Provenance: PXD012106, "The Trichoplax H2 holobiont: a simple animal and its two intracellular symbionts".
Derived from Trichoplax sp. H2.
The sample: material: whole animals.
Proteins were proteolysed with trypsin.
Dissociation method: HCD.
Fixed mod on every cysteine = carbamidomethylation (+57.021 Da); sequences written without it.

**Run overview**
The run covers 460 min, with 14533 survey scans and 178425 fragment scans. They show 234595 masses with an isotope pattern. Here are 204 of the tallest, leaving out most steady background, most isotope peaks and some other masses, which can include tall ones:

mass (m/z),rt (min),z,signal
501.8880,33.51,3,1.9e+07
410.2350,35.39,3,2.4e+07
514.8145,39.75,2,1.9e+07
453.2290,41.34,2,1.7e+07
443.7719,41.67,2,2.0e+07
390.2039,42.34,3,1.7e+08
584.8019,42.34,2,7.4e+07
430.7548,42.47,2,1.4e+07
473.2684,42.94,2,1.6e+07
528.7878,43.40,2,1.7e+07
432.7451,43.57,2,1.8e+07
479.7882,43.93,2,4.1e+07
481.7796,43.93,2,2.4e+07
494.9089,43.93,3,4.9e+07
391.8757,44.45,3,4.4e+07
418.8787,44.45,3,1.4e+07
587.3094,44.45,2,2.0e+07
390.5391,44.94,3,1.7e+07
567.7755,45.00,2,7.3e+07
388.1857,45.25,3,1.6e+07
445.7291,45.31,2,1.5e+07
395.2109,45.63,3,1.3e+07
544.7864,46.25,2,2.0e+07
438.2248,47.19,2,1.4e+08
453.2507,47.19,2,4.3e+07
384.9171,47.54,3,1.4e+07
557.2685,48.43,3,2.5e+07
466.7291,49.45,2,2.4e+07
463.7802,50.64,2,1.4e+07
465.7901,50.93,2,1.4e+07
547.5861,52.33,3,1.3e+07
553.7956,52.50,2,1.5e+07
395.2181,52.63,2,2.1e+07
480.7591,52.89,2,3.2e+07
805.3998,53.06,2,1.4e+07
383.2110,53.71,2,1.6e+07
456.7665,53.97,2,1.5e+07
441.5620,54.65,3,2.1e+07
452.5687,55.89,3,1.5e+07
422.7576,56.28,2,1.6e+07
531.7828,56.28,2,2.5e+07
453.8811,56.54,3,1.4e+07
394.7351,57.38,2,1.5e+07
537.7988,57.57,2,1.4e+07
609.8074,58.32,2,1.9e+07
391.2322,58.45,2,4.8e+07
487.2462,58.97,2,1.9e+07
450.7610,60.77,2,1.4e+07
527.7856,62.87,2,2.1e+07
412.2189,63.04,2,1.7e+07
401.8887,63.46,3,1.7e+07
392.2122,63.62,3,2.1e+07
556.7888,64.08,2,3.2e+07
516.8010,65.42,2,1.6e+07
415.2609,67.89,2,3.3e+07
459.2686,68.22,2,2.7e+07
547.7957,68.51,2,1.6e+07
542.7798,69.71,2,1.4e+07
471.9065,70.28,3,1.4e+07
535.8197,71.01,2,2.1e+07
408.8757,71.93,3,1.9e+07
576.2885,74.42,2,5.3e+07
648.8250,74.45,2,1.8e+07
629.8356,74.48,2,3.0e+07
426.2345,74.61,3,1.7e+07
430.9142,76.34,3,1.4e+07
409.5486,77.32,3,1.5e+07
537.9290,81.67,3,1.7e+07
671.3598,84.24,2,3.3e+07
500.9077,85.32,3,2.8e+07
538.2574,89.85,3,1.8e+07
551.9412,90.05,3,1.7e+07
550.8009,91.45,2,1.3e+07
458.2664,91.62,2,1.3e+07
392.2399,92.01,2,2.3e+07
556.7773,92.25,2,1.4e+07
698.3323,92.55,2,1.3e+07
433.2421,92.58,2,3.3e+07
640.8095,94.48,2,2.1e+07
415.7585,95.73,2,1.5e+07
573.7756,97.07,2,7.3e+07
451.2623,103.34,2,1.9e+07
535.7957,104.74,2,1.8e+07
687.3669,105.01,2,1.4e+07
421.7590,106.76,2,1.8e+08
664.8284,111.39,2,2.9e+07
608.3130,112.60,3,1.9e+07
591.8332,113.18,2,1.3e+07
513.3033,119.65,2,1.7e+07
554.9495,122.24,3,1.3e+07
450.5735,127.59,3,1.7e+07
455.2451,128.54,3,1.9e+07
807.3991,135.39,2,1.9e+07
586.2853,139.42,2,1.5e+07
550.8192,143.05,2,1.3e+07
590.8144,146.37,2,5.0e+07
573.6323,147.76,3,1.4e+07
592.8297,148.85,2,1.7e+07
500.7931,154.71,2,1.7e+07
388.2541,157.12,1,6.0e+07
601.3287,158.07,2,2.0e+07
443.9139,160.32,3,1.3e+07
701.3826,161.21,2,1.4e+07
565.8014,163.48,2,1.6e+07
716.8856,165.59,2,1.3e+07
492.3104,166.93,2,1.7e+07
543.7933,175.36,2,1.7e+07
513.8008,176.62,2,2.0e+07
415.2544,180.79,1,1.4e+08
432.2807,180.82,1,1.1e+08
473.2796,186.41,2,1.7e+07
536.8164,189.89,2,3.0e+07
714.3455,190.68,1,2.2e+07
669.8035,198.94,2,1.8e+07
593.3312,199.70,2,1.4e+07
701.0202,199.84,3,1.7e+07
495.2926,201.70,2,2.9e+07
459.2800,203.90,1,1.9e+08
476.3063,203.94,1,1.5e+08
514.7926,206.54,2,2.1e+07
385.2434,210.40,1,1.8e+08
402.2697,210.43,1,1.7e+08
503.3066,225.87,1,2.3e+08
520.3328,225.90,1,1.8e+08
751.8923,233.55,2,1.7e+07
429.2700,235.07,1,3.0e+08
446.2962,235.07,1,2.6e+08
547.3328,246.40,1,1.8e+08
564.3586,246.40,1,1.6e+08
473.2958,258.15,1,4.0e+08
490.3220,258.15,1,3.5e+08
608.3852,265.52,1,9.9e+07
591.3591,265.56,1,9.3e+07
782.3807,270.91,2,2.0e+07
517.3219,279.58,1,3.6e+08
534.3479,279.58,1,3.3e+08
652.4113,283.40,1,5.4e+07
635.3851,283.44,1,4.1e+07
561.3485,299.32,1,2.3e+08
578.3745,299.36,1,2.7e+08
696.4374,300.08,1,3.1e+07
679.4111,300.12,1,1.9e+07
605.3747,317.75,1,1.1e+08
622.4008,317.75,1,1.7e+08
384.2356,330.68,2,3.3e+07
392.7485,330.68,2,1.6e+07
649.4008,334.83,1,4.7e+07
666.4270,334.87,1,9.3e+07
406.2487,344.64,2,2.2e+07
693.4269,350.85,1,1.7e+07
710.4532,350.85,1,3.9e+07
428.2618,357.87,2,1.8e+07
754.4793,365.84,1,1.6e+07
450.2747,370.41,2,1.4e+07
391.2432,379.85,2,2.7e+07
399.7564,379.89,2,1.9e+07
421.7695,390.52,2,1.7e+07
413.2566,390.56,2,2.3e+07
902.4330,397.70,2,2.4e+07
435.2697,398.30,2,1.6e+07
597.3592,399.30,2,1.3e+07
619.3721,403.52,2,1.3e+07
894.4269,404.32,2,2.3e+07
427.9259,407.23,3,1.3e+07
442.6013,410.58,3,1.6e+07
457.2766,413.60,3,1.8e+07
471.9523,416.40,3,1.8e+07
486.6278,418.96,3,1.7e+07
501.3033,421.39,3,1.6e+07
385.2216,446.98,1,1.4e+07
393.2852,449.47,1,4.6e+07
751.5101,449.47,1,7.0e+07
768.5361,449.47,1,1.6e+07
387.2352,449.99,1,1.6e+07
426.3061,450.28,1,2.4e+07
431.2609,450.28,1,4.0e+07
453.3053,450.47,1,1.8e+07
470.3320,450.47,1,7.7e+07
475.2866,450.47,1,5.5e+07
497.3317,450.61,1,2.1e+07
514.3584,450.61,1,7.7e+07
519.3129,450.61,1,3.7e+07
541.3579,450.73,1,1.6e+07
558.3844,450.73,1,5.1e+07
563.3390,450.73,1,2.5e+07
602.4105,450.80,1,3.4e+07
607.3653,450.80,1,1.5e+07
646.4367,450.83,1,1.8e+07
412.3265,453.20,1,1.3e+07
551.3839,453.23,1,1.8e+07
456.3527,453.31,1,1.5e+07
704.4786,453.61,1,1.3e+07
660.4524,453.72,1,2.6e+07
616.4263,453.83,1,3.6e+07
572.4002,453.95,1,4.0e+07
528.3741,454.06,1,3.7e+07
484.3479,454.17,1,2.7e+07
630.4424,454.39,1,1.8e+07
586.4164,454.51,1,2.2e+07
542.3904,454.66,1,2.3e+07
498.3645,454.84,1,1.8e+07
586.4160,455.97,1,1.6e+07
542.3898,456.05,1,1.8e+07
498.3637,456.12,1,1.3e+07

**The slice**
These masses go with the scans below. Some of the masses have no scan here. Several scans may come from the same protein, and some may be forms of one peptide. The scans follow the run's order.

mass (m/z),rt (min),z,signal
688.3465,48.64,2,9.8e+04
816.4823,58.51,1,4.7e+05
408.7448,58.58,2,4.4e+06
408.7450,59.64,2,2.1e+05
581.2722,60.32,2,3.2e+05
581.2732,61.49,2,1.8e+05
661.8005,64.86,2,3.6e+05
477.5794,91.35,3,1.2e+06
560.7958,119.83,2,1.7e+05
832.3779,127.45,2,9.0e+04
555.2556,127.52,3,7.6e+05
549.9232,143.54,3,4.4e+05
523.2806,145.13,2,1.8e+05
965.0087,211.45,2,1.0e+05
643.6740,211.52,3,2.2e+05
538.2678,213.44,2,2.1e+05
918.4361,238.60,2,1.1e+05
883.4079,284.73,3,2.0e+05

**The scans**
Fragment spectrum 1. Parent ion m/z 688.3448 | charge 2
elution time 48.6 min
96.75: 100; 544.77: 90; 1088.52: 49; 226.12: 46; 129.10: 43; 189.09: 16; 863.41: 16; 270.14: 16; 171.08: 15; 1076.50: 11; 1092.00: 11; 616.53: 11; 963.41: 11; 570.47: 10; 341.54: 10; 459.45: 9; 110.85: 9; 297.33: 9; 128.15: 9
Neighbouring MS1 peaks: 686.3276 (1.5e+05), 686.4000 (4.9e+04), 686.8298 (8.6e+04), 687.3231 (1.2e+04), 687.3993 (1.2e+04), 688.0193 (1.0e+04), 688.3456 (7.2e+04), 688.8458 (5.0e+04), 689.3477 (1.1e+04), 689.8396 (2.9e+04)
Matched peaks:
ion	m/z
y8+	863.41
y10+	1088.52
y10++	544.77
b2+	189.09
y1-H2O+	129.10
b2-H2O+	171.08
b3-H2O+	270.14
internal-PQ	226.12
Candidate: TSVPQTVNSSNNK [probable, 90%]
From: STING ER exit protein (TRIADDRAFT_53219, B3RNM5, Trichoplax adhaerens)

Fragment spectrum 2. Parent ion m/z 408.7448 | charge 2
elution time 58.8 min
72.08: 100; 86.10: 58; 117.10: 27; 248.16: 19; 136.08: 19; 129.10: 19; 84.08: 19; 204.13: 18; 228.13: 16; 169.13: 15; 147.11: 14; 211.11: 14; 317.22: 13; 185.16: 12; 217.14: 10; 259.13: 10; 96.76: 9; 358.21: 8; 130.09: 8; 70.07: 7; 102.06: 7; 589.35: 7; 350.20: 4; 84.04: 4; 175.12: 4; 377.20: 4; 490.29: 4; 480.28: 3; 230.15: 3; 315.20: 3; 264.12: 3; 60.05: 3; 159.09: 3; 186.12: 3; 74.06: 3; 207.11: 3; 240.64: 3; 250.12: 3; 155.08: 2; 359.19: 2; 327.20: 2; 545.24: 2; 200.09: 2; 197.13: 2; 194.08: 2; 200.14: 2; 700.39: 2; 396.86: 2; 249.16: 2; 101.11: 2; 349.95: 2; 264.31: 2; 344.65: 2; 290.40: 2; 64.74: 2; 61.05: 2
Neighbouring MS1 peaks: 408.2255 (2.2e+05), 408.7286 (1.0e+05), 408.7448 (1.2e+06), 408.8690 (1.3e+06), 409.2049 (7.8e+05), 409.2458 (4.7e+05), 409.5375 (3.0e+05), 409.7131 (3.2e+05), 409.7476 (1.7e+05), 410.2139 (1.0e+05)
Matched peaks:
ion	m/z
y1+	147.11
y2+	248.16
y3+	377.20
y4+	490.29
y5+	589.35
b2+	228.13
b3+	327.20
y1-H2O+	129.10
y1-NH3+	130.09
y2-H2O+	230.15
y3-H2O+	359.19
y6-NH3+	700.39
y6-H2O++	350.20
b2-NH3+	211.11
a2+	200.14
imm(V)	72.08
imm(T)	74.06
imm(E-H2O)	84.04
imm(K-NH3)	84.08
imm(L/I)	86.10
imm(K)	101.11
imm(E)	102.06
Candidate: VQVIETK [secure, 98%]
From: Thioredoxin (TRIADDRAFT_64378, B3SC05, Trichoplax adhaerens)

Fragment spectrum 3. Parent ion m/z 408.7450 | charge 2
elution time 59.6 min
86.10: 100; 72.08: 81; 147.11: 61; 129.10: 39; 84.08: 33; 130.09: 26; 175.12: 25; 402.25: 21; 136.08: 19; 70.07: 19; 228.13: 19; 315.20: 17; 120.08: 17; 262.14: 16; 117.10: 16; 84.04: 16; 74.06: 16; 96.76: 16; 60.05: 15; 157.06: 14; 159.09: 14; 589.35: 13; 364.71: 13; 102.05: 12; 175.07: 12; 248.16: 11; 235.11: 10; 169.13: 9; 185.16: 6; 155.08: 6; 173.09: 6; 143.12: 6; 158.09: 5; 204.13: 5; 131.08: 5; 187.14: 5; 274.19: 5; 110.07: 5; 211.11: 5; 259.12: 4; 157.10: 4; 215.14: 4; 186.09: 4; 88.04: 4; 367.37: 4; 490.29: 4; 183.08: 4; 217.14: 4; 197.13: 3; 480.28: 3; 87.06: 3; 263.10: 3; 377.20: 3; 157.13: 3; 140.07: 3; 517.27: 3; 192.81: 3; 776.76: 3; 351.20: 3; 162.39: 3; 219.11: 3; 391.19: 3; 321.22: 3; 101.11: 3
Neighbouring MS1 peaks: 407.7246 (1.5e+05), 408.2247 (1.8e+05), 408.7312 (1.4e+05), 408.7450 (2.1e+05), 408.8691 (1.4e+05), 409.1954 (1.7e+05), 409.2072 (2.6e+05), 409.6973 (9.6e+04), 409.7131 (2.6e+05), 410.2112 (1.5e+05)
The same precursor as scan 2. The peaks in common include that scan's b2+, y1+, y2+, y3+, y4+ and y5+.
Matched peaks:
ion	m/z
y1+	147.11
y2+	248.16
y3+	377.20
y4+	490.29
y5+	589.35
b2+	228.13
y1-H2O+	129.10
y1-NH3+	130.09
b2-NH3+	211.11
imm(V)	72.08
imm(T)	74.06
imm(E-H2O)	84.04
imm(K-NH3)	84.08
imm(L/I)	86.10
imm(K)	101.11
imm(E)	102.05
Candidate: VQVIETK [probable, 95%]
From: Thioredoxin (TRIADDRAFT_64378, B3SC05, Trichoplax adhaerens)

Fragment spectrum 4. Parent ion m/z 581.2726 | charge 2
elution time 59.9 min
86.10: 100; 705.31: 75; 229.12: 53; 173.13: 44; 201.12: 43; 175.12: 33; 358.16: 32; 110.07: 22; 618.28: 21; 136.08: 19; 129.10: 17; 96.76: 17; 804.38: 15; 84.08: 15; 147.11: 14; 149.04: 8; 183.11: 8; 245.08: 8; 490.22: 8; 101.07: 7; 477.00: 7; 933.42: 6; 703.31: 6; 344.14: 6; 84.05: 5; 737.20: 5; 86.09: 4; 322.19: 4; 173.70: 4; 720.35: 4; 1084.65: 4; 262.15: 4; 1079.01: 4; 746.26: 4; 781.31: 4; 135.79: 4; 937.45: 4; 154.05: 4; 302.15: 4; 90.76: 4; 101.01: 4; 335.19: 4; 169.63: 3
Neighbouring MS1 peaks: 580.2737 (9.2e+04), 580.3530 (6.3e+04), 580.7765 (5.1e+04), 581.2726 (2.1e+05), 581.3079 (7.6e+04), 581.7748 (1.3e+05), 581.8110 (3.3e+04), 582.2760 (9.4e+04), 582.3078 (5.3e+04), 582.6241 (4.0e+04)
Matched peaks:
ion	m/z
y1+	175.12
y4+	490.22
y6+	618.28
y7+	705.31
y8+	804.38
y9+	933.42
b2+	229.12
b3+	358.16
a2+	201.12
internal-DE	245.08
internal-DEV	344.14
imm(E-H2O)	84.05
imm(L/I)	86.10
Candidate: IDEVSGAAEDR [secure, 99%]
From: Thioredoxin (TRIADDRAFT_64378, B3SC05, Trichoplax adhaerens)

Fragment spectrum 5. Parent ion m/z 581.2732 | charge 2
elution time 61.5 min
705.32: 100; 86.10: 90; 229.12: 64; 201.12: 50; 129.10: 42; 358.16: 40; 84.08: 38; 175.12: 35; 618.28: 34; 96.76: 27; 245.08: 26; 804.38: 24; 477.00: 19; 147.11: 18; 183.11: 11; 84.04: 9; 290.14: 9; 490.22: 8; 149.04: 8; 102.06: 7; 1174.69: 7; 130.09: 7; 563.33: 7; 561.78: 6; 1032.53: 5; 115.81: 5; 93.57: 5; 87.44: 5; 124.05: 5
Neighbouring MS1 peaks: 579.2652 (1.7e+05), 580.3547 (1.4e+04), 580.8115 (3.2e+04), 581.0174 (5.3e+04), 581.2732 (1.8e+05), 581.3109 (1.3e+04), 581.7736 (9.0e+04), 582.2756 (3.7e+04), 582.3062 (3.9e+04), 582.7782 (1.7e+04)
The same precursor as scan 4, but 2 min later. The peaks in common include that scan's b2+, b3+, y1+, y4+, y6+, y7+ and y8+.
Matched peaks:
ion	m/z
y1+	175.12
y2+	290.14
y4+	490.22
y6+	618.28
y7+	705.32
y8+	804.38
b2+	229.12
b3+	358.16
a2+	201.12
internal-DE	245.08
imm(E-H2O)	84.04
imm(L/I)	86.10
imm(E)	102.06
Candidate: IDEVSGAAEDR [secure, 99%]
From: Thioredoxin (TRIADDRAFT_64378, B3SC05, Trichoplax adhaerens)

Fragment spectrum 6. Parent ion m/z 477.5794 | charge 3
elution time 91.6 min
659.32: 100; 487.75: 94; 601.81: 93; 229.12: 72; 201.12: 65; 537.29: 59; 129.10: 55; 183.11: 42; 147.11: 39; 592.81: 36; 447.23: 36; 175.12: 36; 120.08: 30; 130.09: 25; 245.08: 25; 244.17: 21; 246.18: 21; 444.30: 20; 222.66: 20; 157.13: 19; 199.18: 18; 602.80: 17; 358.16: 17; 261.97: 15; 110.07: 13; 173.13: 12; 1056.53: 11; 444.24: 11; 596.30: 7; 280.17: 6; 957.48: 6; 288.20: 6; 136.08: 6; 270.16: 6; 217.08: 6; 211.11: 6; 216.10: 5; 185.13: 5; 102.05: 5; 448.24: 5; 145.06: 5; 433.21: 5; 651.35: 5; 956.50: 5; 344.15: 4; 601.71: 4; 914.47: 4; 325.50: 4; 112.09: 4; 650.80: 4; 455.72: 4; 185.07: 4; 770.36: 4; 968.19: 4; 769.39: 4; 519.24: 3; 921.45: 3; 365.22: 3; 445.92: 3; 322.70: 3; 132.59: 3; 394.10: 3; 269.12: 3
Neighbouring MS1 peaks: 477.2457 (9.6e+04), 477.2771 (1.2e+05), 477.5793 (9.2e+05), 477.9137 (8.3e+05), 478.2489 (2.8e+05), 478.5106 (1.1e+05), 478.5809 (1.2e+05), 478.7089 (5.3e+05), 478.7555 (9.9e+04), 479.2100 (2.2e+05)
Relative to scan 5, the neutral mass is about 269.18 Da heavier. The peaks in common include scan 5's b2+, b3+ and y1+.
Matched peaks:
ion	m/z
y1+	175.12
y2+	288.20
y3+	444.30
y3++	222.66
y4++	280.17
y8++	444.24
y9++	487.75
y10++	537.29
y11++	601.81
y12++	659.32
b2+	229.12
b3+	358.16
y9-NH3+	957.48
y10-NH3+	1056.53
y11-H2O++	592.81
y12-NH3++	650.80
b2-H2O+	211.11
a2+	201.12
internal-SG	145.06
internal-SGA	216.10
internal-DE-CO	217.08
internal-DE	245.08
internal-DEV	344.15
imm(E)	102.05
imm(R-NH3)	112.09
Candidate: IDEVSGAAEDRLR [secure, 99%]
From: Thioredoxin (TRIADDRAFT_64378, B3SC05, Trichoplax adhaerens)

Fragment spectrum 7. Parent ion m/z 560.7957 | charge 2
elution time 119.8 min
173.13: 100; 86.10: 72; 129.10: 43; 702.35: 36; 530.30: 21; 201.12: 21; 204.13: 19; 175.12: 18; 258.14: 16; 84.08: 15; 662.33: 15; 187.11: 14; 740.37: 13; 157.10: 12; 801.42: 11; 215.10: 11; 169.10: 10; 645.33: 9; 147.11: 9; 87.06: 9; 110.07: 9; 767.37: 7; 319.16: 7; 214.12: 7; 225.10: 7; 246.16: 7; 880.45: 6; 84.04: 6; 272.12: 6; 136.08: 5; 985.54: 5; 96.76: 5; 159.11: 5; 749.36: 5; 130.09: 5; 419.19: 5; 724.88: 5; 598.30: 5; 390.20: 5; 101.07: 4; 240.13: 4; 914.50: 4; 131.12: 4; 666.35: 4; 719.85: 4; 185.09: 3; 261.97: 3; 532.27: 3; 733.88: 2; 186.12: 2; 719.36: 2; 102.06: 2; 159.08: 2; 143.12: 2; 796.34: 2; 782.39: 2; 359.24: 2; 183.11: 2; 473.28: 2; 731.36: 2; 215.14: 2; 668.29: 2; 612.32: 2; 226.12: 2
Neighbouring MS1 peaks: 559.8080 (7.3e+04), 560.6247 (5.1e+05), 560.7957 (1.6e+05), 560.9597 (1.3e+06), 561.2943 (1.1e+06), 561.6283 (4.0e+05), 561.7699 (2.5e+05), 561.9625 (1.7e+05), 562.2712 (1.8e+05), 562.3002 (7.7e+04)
Matched peaks:
ion	m/z
y1+	175.12
y3+	419.19
y4+	532.27
b2+	187.11
b2-H2O+	169.10
a2+	159.11
imm(E-H2O)	84.04
imm(L/I)	86.10
imm(E)	102.06
Candidate: VSTSTLLEDR [probable, 90%]
From: Vesicle tethering protein Uso1/P115-like head domain-containing protein (TRIADDRAFT_24021, B3RTW8, Trichoplax adhaerens)
Likely co-fragmented peptide: VDGVSHTAIVGDGNIAR/3 at m/z 560.96, with b2+ 215.10, y2+ 246.16, b3+ 272.12, y3+ 359.24, y4+ 473.28, y5+ 530.30, y6+ 645.33, y7+ 702.35, b8+ 767.37, y8+ 801.42, b9+ 880.45, y10+ 985.54

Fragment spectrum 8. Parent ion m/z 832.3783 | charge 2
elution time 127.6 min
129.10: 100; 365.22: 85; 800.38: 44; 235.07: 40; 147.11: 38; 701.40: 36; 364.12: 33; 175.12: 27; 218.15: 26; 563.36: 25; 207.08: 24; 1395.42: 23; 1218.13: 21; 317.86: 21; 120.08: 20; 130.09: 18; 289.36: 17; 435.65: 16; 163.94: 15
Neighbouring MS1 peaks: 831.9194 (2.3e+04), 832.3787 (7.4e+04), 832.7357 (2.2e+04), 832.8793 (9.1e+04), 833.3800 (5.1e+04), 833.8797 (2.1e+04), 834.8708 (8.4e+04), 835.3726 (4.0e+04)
Matched peaks:
ion	m/z
y1+	147.11
y2+	218.15
y3+	365.22
y5+	563.36
b2+	235.07
b3+	364.12
y1-H2O+	129.10
y1-NH3+	130.09
a2+	207.08
parent-CH4SO++	800.38
imm(F)	120.08
Candidate: M[Oxidation]SESDEYKDVVFAK [probable, 90%]
From: Thioredoxin (TRIADDRAFT_64378, B3SC05, Trichoplax adhaerens)

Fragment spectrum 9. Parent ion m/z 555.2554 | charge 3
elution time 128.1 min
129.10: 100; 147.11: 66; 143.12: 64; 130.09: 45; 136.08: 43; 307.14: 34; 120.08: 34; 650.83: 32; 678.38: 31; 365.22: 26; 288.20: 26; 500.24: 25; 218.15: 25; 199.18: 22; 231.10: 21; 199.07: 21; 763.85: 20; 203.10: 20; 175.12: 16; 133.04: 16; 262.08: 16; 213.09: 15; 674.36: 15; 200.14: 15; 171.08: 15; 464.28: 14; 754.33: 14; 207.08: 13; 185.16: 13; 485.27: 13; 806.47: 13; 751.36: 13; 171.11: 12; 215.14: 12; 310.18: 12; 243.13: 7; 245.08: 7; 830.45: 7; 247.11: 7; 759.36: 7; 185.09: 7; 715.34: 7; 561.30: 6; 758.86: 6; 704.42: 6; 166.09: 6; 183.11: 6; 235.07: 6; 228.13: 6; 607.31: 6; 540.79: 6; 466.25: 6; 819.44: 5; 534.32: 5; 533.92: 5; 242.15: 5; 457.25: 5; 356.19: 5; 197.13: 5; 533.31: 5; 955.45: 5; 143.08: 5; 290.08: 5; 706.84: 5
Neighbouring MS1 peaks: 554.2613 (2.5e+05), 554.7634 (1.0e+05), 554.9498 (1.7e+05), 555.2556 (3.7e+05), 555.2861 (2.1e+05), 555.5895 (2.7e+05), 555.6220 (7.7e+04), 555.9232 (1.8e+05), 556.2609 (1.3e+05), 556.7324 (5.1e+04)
Same neutral mass as scan 8, at another charge and at about the same time. Shared peaks include scan 8's b2+, y1+, y2+ and y3+.
Matched peaks:
ion	m/z
y1+	147.11
y2+	218.15
y3+	365.22
y3++	183.11
y4+	464.28
y6+	678.38
y7+	806.47
y8++	485.27
y10++	607.31
y11++	650.83
y12++	715.34
y13++	758.86
b2+	235.07
y1-H2O+	129.10
y1-NH3+	130.09
y2-H2O+	200.14
y9-H2O++	540.79
b2-CH4SO+	171.08
a2+	207.08
parent-CH4SO+++	533.92
imm(F)	120.08
imm(Y)	136.08
y13++ isotope	759.36
Candidate: M[Oxidation]SESDEYKDVVFAK [secure, 99%]
From: Thioredoxin (TRIADDRAFT_64378, B3SC05, Trichoplax adhaerens)

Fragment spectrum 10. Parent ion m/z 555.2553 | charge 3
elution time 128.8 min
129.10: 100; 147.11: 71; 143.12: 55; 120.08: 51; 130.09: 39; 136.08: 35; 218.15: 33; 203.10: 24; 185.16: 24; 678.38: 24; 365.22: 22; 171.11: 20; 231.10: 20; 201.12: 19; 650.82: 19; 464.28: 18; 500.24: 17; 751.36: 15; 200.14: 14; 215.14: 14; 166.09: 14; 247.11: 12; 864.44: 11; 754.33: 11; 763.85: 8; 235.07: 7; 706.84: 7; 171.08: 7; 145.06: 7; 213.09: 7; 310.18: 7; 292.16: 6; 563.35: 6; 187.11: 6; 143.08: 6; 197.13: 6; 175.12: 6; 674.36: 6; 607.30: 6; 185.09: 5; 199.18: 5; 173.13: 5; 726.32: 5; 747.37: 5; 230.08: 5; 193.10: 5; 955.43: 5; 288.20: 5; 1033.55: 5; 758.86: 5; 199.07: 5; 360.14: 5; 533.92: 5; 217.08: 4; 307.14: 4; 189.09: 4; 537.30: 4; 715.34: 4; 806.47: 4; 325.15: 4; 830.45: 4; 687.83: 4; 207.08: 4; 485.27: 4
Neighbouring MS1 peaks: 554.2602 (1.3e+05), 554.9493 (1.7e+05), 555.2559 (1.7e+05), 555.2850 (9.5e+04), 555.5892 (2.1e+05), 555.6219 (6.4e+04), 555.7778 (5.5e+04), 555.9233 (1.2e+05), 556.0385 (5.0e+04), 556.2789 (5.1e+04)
Same precursor as scan 9. Recurring here: that scan's y4+, y6+, y7+, y8++, y10++, y11++, y12++ and y13++.
Matched peaks:
ion	m/z
y1+	147.11
y2+	218.15
y3+	365.22
y4+	464.28
y5+	563.35
y6+	678.38
y7+	806.47
y8++	485.27
y10++	607.30
y11++	650.82
y12++	715.34
y13++	758.86
b2+	235.07
y1-H2O+	129.10
y1-NH3+	130.09
y2-H2O+	200.14
y2-NH3+	201.12
b2-CH4SO+	171.08
a2+	207.08
parent-CH4SO+++	533.92
internal-SE-CO	189.09
internal-SE-H2O	199.07
internal-SE	217.08
internal-YK	292.16
imm(F)	120.08
imm(Y)	136.08
Candidate: M[Oxidation]SESDEYKDVVFAK [secure, 99%]
From: Thioredoxin (TRIADDRAFT_64378, B3SC05, Trichoplax adhaerens)

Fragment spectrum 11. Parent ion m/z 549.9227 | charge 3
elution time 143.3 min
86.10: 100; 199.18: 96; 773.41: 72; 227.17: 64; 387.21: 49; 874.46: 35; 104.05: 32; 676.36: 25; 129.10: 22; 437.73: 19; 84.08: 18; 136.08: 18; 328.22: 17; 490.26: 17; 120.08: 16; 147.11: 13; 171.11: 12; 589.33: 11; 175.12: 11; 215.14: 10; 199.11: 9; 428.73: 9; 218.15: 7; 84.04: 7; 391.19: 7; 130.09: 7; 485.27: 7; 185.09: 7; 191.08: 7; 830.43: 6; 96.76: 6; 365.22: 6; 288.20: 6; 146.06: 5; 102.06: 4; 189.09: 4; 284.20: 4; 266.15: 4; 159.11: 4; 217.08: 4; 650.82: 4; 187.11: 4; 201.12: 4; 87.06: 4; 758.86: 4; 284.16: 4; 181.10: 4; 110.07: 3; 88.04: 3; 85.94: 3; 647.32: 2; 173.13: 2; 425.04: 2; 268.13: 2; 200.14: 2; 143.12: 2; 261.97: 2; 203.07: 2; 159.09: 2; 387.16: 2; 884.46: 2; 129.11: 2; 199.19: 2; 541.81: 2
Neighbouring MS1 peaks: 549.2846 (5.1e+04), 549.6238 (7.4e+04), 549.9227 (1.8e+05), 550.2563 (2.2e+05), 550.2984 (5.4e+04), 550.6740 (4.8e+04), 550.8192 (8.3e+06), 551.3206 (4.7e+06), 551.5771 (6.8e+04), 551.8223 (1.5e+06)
Against scan 8, the neutral mass is about 16.00 Da lighter. Shared peaks include that scan's y1+, y2+ and y3+.
Matched peaks:
ion	m/z
y1+	147.11
y2+	218.15
y3+	365.22
y8++	485.27
y11++	650.82
y13++	758.86
y1-H2O+	129.10
y1-NH3+	130.09
y2-H2O+	200.14
y2-NH3+	201.12
a2+	191.08
imm(E-H2O)	84.04
imm(K-NH3)	84.08
imm(D)	88.04
imm(E)	102.06
imm(M)	104.05
imm(F)	120.08
imm(Y)	136.08
Candidate: MSESDEYKDVVFAK [probable, 90%]
From: Thioredoxin (TRIADDRAFT_64378, B3SC05, Trichoplax adhaerens)
Likely co-fragmented peptide: LITPSVVSER/2 at m/z 550.82, with y1+ 175.12, b2+ 227.17, b3+ 328.22, y3+ 391.19, y4+ 490.26, y5+ 589.33, y6+ 676.36, y7+ 773.41, y8+ 874.46

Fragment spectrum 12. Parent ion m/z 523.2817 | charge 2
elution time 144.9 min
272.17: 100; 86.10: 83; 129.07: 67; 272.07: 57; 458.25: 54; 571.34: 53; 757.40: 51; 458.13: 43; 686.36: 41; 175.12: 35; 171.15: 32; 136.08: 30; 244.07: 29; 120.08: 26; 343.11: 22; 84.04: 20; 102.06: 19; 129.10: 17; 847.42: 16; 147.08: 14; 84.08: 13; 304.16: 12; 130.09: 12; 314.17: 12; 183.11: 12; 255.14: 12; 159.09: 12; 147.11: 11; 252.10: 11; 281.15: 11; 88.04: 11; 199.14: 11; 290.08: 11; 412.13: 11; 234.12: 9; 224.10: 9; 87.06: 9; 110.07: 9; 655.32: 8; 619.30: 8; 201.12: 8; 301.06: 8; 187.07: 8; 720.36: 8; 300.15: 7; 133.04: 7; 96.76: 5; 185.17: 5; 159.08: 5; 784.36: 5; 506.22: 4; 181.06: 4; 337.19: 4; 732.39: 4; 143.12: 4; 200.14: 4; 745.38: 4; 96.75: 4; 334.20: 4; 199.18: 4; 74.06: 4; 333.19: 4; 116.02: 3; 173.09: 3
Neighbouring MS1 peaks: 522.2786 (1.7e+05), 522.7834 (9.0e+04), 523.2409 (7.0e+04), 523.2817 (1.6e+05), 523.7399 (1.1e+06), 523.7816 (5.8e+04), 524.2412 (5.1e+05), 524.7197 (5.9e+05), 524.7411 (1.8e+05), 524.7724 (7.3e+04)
Matched peaks:
ion	m/z
y1+	175.12
y2+	304.16
y4+	506.22
y5+	619.30
y6+	732.39
y7+	847.42
b2+	199.14
b3+	314.17
a2+	171.15
imm(E-H2O)	84.04
imm(L/I)	86.10
imm(D)	88.04
imm(E)	102.06
Candidate: VVDLLSDER [secure, 99%]
From: Vesicle tethering protein Uso1/P115-like head domain-containing protein (TRIADDRAFT_24021, B3RTW8, Trichoplax adhaerens)

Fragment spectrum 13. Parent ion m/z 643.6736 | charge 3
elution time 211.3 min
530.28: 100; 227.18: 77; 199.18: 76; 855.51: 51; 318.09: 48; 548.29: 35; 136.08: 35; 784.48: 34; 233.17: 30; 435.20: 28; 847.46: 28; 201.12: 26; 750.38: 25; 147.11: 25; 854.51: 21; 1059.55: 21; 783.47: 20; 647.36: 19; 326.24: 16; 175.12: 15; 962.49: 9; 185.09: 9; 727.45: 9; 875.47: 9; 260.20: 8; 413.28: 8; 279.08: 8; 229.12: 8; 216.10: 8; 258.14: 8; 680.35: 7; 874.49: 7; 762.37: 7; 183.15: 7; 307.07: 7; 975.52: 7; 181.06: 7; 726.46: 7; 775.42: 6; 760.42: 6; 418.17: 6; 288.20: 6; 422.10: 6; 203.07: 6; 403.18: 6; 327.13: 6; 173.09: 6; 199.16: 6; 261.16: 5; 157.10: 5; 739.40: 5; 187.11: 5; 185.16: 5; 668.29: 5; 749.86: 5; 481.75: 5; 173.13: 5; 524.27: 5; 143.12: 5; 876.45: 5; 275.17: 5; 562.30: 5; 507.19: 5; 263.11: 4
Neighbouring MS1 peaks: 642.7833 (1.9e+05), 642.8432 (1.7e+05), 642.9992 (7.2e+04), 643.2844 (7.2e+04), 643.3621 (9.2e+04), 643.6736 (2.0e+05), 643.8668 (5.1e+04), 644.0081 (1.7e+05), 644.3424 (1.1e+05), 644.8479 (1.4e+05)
Matched peaks:
ion	m/z
y1+	147.11
y2+	275.17
y3+	435.20
y4+	548.29
y5+	647.36
y6+	760.42
y7+	847.46
y8+	975.52
b2+	227.18
b3+	326.24
b4+	413.28
b7+	739.40
y2-NH3+	258.14
y3-NH3+	418.17
y4-H2O+	530.28
y13-H2O++	749.86
a2+	199.18
internal-PDN	327.13
Candidate: LLVSPDNSQQSLVLCQK [secure, 99%]
From: Vesicle tethering protein Uso1/P115-like head domain-containing protein (TRIADDRAFT_24021, B3RTW8, Trichoplax adhaerens)

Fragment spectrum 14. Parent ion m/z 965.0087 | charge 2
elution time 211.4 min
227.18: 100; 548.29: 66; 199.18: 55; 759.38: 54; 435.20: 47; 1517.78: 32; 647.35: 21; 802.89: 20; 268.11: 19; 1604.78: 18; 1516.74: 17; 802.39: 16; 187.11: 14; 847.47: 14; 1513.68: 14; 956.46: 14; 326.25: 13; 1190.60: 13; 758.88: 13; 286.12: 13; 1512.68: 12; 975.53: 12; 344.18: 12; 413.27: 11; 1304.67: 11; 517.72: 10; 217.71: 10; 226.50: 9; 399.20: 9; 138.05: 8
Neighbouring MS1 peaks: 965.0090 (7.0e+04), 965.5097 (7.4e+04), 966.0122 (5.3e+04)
The same neutral mass as scan 13, at another charge and at about the same time. Shared peaks include scan 13's b2+, b3+, b4+, y3+, y4+, y5+, y7+ and y8+.
Matched peaks:
ion	m/z
y3+	435.20
y4+	548.29
y5+	647.35
y7+	847.47
y8+	975.53
y10+	1190.60
y11+	1304.67
y13+	1516.74
y13++	758.88
y14++	802.39
b2+	227.18
b3+	326.25
b4+	413.27
a2+	199.18
internal-VS	187.11
y14++ isotope	802.89
Candidate: LLVSPDNSQQSLVLCQK [secure, 99%]
From: Vesicle tethering protein Uso1/P115-like head domain-containing protein (TRIADDRAFT_24021, B3RTW8, Trichoplax adhaerens)

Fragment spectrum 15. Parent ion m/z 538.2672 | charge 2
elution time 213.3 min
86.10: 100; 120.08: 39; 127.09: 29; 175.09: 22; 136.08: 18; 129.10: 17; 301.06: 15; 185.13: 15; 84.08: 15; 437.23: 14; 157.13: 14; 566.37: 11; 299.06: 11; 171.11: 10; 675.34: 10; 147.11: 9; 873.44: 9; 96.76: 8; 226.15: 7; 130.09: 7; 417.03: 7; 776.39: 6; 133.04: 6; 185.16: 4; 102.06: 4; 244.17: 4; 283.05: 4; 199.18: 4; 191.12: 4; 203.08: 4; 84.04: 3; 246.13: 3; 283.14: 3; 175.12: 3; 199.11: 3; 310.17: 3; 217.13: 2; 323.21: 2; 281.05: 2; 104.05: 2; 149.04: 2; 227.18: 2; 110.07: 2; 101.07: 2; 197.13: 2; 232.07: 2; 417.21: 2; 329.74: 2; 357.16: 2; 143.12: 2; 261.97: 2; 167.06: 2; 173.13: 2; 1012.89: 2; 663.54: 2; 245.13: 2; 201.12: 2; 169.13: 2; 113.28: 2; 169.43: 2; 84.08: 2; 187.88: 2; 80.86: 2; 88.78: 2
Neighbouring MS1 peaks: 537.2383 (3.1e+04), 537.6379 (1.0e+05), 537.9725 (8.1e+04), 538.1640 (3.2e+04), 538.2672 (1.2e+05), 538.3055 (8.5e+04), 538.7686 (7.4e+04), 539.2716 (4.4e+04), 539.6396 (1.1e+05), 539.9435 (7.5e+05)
Matched peaks:
ion	m/z
y1+	147.11
y2+	310.17
y5+	675.34
y6+	776.39
y7+	873.44
y7++	437.23
b2+	203.08
y1-H2O+	129.10
y1-NH3+	130.09
a2+	175.09
internal-PTFA	417.21
imm(K-NH3)	84.08
imm(M)	104.05
imm(F)	120.08
imm(Y)	136.08
Candidate: AMPTFAFYK [secure, 99%]
From: Thioredoxin (TRIADDRAFT_64378, B3SC05, Trichoplax adhaerens)

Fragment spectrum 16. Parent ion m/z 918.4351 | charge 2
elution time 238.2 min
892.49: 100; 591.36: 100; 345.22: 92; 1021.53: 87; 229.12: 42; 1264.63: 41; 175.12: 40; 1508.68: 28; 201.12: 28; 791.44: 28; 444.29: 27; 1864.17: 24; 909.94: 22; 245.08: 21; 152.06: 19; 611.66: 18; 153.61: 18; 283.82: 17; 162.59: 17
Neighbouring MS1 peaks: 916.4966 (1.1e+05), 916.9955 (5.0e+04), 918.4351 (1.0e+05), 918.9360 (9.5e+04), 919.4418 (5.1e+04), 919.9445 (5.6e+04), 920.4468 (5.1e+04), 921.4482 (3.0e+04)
Matched peaks:
ion	m/z
y1+	175.12
y3+	345.22
y4+	444.29
y5+	591.36
y7+	791.44
y8+	892.49
y9+	1021.53
y11+	1264.63
y13+	1508.68
b2+	229.12
a2+	201.12
internal-DE	245.08
Candidate: IDVDENEETAEFVGIR [secure, 99%]
From: Thioredoxin (TRIADDRAFT_64378, B3SC05, Trichoplax adhaerens)

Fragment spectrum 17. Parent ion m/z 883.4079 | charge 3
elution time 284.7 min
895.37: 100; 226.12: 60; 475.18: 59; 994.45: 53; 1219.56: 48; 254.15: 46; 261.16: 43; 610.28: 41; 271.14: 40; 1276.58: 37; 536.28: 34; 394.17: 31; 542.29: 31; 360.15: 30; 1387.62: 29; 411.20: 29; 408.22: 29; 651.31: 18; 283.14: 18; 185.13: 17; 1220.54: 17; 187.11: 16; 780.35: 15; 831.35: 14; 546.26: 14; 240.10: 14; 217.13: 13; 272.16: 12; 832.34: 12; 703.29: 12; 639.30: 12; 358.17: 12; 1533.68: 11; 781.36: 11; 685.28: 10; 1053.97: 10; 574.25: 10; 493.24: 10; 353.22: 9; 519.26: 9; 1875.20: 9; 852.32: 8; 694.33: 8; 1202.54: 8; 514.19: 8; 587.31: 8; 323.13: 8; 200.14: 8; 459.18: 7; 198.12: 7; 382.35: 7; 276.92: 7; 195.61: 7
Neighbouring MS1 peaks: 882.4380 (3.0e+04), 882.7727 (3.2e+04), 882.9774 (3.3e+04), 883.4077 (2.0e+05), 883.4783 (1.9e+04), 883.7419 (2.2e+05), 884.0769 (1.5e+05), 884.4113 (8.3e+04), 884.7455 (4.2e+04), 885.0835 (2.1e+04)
Matched peaks: -
Candidate: no confident match

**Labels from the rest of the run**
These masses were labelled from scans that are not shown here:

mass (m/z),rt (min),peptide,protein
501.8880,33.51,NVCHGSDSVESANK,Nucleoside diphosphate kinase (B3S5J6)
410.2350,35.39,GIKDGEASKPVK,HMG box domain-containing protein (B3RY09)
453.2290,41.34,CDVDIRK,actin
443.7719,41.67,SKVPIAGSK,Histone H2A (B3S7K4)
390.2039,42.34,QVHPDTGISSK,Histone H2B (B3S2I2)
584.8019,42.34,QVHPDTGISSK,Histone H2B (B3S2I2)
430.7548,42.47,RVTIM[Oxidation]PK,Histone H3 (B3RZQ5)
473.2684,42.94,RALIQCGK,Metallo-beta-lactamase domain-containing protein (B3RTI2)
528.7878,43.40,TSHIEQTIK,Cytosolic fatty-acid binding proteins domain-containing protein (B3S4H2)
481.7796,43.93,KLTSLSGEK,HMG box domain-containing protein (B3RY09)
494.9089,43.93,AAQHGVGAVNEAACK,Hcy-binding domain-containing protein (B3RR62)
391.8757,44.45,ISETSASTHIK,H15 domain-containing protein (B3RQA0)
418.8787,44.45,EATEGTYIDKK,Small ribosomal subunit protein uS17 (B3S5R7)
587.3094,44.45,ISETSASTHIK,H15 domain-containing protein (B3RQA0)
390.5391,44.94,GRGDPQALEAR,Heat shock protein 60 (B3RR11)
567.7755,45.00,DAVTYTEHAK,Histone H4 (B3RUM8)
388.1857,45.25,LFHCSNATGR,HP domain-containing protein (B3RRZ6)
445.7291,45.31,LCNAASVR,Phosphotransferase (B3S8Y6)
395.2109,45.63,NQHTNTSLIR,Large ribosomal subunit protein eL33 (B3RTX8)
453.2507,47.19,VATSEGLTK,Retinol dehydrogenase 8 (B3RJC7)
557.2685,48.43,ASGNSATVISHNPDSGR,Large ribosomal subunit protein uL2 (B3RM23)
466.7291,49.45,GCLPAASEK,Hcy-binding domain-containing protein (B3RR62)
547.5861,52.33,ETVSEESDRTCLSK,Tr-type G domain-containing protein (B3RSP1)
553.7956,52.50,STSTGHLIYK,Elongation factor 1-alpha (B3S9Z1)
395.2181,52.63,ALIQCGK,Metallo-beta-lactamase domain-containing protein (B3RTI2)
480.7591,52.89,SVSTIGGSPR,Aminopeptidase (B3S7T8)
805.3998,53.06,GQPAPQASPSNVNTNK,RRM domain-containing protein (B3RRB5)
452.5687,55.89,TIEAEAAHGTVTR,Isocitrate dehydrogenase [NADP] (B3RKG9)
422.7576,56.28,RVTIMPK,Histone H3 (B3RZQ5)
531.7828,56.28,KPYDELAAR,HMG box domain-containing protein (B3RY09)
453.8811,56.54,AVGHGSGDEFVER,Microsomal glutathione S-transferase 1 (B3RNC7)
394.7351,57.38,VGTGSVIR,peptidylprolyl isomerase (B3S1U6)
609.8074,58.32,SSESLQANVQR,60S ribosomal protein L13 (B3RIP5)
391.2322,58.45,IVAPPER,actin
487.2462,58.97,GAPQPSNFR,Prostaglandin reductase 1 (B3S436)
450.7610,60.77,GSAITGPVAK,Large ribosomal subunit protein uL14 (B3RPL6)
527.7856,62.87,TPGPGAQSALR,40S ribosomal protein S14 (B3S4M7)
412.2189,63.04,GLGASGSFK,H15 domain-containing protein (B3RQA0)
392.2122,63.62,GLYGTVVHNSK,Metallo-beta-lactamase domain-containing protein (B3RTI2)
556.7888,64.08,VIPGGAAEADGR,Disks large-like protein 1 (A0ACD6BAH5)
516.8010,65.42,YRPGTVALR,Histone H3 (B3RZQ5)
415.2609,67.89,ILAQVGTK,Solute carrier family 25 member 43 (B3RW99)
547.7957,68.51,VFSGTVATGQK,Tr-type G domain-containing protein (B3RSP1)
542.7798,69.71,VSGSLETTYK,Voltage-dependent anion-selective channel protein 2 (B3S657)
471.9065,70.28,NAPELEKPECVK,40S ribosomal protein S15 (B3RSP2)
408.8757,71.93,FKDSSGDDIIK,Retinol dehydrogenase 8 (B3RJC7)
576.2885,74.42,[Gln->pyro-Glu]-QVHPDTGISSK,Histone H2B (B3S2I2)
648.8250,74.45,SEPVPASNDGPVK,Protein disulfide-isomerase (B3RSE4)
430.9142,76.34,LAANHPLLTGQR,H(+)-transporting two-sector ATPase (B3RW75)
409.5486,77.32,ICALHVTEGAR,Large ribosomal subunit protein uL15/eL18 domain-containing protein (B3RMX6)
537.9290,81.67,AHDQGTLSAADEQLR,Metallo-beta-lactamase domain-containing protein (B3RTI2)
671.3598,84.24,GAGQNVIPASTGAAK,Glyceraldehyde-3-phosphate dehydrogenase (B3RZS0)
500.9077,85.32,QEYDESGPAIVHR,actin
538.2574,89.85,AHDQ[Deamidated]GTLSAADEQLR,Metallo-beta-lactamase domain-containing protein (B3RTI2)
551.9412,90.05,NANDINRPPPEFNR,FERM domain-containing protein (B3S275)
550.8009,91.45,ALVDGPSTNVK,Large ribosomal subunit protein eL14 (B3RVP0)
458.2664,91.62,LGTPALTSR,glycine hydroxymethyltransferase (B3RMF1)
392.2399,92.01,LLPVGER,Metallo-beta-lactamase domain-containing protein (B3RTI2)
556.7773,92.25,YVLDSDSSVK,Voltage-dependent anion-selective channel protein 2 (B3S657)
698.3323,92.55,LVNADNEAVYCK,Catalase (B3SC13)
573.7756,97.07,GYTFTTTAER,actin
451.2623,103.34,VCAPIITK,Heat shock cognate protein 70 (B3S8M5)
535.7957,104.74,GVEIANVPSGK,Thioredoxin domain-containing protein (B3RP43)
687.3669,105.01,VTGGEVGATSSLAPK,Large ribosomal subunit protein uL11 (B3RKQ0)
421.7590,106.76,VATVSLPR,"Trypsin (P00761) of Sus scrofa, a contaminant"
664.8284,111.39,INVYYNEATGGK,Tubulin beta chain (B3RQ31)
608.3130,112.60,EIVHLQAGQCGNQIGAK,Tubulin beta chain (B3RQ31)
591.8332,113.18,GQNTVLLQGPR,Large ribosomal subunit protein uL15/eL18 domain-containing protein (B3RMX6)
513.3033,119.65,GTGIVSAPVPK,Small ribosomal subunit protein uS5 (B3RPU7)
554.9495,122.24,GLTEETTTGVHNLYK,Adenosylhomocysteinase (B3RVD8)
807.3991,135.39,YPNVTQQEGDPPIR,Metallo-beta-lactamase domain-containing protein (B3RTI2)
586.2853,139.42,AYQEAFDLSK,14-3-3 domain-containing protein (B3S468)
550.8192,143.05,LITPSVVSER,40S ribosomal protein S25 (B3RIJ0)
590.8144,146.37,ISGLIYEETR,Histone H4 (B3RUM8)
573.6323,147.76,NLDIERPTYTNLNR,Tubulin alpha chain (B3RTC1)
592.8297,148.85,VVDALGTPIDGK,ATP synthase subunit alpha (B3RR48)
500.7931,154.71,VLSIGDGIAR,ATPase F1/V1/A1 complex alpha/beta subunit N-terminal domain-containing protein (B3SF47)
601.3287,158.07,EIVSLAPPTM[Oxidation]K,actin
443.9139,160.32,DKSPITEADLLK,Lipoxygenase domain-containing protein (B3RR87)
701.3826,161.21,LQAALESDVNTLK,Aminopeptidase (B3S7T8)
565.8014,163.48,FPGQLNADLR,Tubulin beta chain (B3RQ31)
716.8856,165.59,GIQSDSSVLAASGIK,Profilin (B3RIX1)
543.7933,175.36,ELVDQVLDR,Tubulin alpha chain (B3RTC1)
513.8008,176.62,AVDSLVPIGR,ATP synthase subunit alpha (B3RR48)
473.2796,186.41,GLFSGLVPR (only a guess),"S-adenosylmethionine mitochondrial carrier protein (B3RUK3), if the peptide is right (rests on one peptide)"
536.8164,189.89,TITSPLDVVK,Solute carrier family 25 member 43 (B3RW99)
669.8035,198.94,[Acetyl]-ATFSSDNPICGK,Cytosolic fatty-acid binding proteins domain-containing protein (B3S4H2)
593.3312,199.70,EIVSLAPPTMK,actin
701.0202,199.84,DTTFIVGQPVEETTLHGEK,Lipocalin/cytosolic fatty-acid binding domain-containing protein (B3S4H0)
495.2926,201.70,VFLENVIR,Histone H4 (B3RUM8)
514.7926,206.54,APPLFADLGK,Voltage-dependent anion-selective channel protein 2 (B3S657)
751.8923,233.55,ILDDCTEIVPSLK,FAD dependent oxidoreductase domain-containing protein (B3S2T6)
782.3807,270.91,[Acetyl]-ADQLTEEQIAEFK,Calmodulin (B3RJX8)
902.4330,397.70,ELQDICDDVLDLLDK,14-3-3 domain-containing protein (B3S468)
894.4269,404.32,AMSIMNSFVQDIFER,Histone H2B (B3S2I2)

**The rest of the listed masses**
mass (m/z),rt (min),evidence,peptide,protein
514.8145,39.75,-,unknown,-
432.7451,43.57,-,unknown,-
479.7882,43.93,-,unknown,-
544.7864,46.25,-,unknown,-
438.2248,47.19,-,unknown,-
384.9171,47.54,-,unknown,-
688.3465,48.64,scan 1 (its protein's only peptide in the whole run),TSVPQTVNSSNNK,STING ER exit protein (B3RNM5) (rests on one peptide)
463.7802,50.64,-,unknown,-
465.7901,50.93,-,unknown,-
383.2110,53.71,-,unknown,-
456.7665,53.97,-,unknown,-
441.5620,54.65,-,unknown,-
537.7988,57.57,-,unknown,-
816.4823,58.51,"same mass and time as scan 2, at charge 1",VQVIETK,Thioredoxin (B3SC05)
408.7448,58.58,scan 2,VQVIETK,Thioredoxin (B3SC05)
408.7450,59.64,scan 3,VQVIETK,Thioredoxin (B3SC05)
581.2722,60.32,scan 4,IDEVSGAAEDR,Thioredoxin (B3SC05)
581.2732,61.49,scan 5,IDEVSGAAEDR,Thioredoxin (B3SC05)
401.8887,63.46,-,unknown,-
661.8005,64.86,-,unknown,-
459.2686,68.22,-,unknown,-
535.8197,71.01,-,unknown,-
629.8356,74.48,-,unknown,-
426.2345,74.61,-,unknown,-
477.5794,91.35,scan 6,IDEVSGAAEDRLR,Thioredoxin (B3SC05)
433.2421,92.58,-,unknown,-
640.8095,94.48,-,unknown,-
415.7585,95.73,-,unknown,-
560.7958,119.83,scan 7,VSTSTLLEDR,Vesicle tethering protein Uso1/P115-like head domain-containing protein (B3RTW8)
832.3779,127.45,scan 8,M[Oxidation]SESDEYKDVVFAK,Thioredoxin (B3SC05)
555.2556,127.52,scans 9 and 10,M[Oxidation]SESDEYKDVVFAK,Thioredoxin (B3SC05)
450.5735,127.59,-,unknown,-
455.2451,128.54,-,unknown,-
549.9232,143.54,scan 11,MSESDEYKDVVFAK,Thioredoxin (B3SC05)
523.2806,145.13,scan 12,VVDLLSDER,Vesicle tethering protein Uso1/P115-like head domain-containing protein (B3RTW8)
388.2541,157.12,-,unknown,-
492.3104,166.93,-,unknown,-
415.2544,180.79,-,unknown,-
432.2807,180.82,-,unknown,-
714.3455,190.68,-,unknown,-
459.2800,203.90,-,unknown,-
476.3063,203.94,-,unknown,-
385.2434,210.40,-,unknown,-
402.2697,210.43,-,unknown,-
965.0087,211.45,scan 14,LLVSPDNSQQSLVLCQK,Vesicle tethering protein Uso1/P115-like head domain-containing protein (B3RTW8)
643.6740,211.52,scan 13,LLVSPDNSQQSLVLCQK,Vesicle tethering protein Uso1/P115-like head domain-containing protein (B3RTW8)
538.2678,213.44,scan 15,AMPTFAFYK,Thioredoxin (B3SC05)
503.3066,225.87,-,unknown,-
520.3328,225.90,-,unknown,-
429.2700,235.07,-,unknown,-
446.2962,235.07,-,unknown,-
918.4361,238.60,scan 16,IDVDENEETAEFVGIR,Thioredoxin (B3SC05)
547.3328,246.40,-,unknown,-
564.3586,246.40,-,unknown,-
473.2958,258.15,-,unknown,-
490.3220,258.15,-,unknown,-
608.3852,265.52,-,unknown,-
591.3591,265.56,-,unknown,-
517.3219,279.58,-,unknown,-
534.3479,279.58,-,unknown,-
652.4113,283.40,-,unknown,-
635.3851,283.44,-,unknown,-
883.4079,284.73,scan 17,unknown,-
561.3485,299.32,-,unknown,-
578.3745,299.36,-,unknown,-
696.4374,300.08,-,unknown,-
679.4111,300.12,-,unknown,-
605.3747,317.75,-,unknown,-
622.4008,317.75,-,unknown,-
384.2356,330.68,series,"likely an ethoxylated polymer, in a series 44.026 Da apart in neutral mass",-
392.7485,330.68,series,"likely an ethoxylated polymer, in a series 44.026 Da apart in neutral mass",-
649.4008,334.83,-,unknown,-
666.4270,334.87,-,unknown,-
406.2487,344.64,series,"likely an ethoxylated polymer, in a series 44.026 Da apart in neutral mass",-
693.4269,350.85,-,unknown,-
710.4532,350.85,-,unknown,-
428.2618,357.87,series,"likely an ethoxylated polymer, in a series 44.026 Da apart in neutral mass",-
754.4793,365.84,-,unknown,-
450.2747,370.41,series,"likely an ethoxylated polymer, in a series 44.026 Da apart in neutral mass",-
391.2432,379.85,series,"likely an ethoxylated polymer, in a series 44.026 Da apart in neutral mass",-
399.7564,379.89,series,"likely an ethoxylated polymer, in a series 44.026 Da apart in neutral mass",-
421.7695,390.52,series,"likely an ethoxylated polymer, in a series 44.026 Da apart in neutral mass",-
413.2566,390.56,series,"likely an ethoxylated polymer, in a series 44.026 Da apart in neutral mass",-
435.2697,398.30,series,"likely an ethoxylated polymer, in a series 44.026 Da apart in neutral mass",-
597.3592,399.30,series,"likely an ethoxylated polymer, in a series 44.026 Da apart in neutral mass",-
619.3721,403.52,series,"likely an ethoxylated polymer, in a series 44.026 Da apart in neutral mass",-
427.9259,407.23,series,"likely an ethoxylated polymer, in a series 44.026 Da apart in neutral mass",-
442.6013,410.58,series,"likely an ethoxylated polymer, in a series 44.026 Da apart in neutral mass",-
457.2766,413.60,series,"likely an ethoxylated polymer, in a series 44.026 Da apart in neutral mass",-
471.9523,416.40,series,"likely an ethoxylated polymer, in a series 44.026 Da apart in neutral mass",-
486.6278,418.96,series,"likely an ethoxylated polymer, in a series 44.026 Da apart in neutral mass",-
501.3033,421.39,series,"likely an ethoxylated polymer, in a series 44.026 Da apart in neutral mass",-
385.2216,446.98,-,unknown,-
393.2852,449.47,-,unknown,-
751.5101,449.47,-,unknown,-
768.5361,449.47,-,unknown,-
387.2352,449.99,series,"likely an ethoxylated polymer, in a series 44.026 Da apart in neutral mass",-
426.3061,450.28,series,"likely an ethoxylated polymer, in a series 44.026 Da apart in neutral mass",-
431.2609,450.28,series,"likely an ethoxylated polymer, in a series 44.026 Da apart in neutral mass",-
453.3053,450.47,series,"likely an ethoxylated polymer, in a series 44.026 Da apart in neutral mass",-
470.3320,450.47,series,"likely an ethoxylated polymer, in a series 44.026 Da apart in neutral mass",-
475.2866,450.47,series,"likely an ethoxylated polymer, in a series 44.026 Da apart in neutral mass",-
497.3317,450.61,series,"likely an ethoxylated polymer, in a series 44.026 Da apart in neutral mass",-
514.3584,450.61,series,"likely an ethoxylated polymer, in a series 44.026 Da apart in neutral mass",-
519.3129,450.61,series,"likely an ethoxylated polymer, in a series 44.026 Da apart in neutral mass",-
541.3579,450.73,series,"likely an ethoxylated polymer, in a series 44.026 Da apart in neutral mass",-
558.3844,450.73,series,"likely an ethoxylated polymer, in a series 44.026 Da apart in neutral mass",-
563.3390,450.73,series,"likely an ethoxylated polymer, in a series 44.026 Da apart in neutral mass",-
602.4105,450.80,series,"likely an ethoxylated polymer, in a series 44.026 Da apart in neutral mass",-
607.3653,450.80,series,"likely an ethoxylated polymer, in a series 44.026 Da apart in neutral mass",-
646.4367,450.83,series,"likely an ethoxylated polymer, in a series 44.026 Da apart in neutral mass",-
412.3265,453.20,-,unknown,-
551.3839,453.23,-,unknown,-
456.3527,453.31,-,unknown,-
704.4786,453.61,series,"likely an ethoxylated polymer, in a series 44.026 Da apart in neutral mass",-
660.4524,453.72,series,"likely an ethoxylated polymer, in a series 44.026 Da apart in neutral mass",-
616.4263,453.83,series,"likely an ethoxylated polymer, in a series 44.026 Da apart in neutral mass",-
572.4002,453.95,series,"likely an ethoxylated polymer, in a series 44.026 Da apart in neutral mass",-
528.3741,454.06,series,"likely an ethoxylated polymer, in a series 44.026 Da apart in neutral mass",-
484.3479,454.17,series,"likely an ethoxylated polymer, in a series 44.026 Da apart in neutral mass",-
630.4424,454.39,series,"likely an ethoxylated polymer, in a series 44.026 Da apart in neutral mass",-
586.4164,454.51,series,"likely an ethoxylated polymer, in a series 44.026 Da apart in neutral mass",-
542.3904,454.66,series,"likely an ethoxylated polymer, in a series 44.026 Da apart in neutral mass",-
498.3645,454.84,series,"likely an ethoxylated polymer, in a series 44.026 Da apart in neutral mass",-
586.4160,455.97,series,"likely an ethoxylated polymer, in a series 44.026 Da apart in neutral mass",-
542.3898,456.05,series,"likely an ethoxylated polymer, in a series 44.026 Da apart in neutral mass",-
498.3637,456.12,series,"likely an ethoxylated polymer, in a series 44.026 Da apart in neutral mass",-

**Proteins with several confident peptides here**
- Scans 2, 3, 4, 5, 6, 8, 9, 10, 11, 15 and 16: 6 peptides of Thioredoxin (TRIADDRAFT_64378, B3SC05, Trichoplax adhaerens). These scans cover residues 2-8, 45-83 and 88-100 of its 107 residues.
- Scans 7, 12, 13 and 14: 3 peptides of Vesicle tethering protein Uso1/P115-like head domain-containing protein (TRIADDRAFT_24021, B3RTW8, Trichoplax adhaerens). These scans cover residues 8-17, 152-160 and 270-286 of its 606 residues.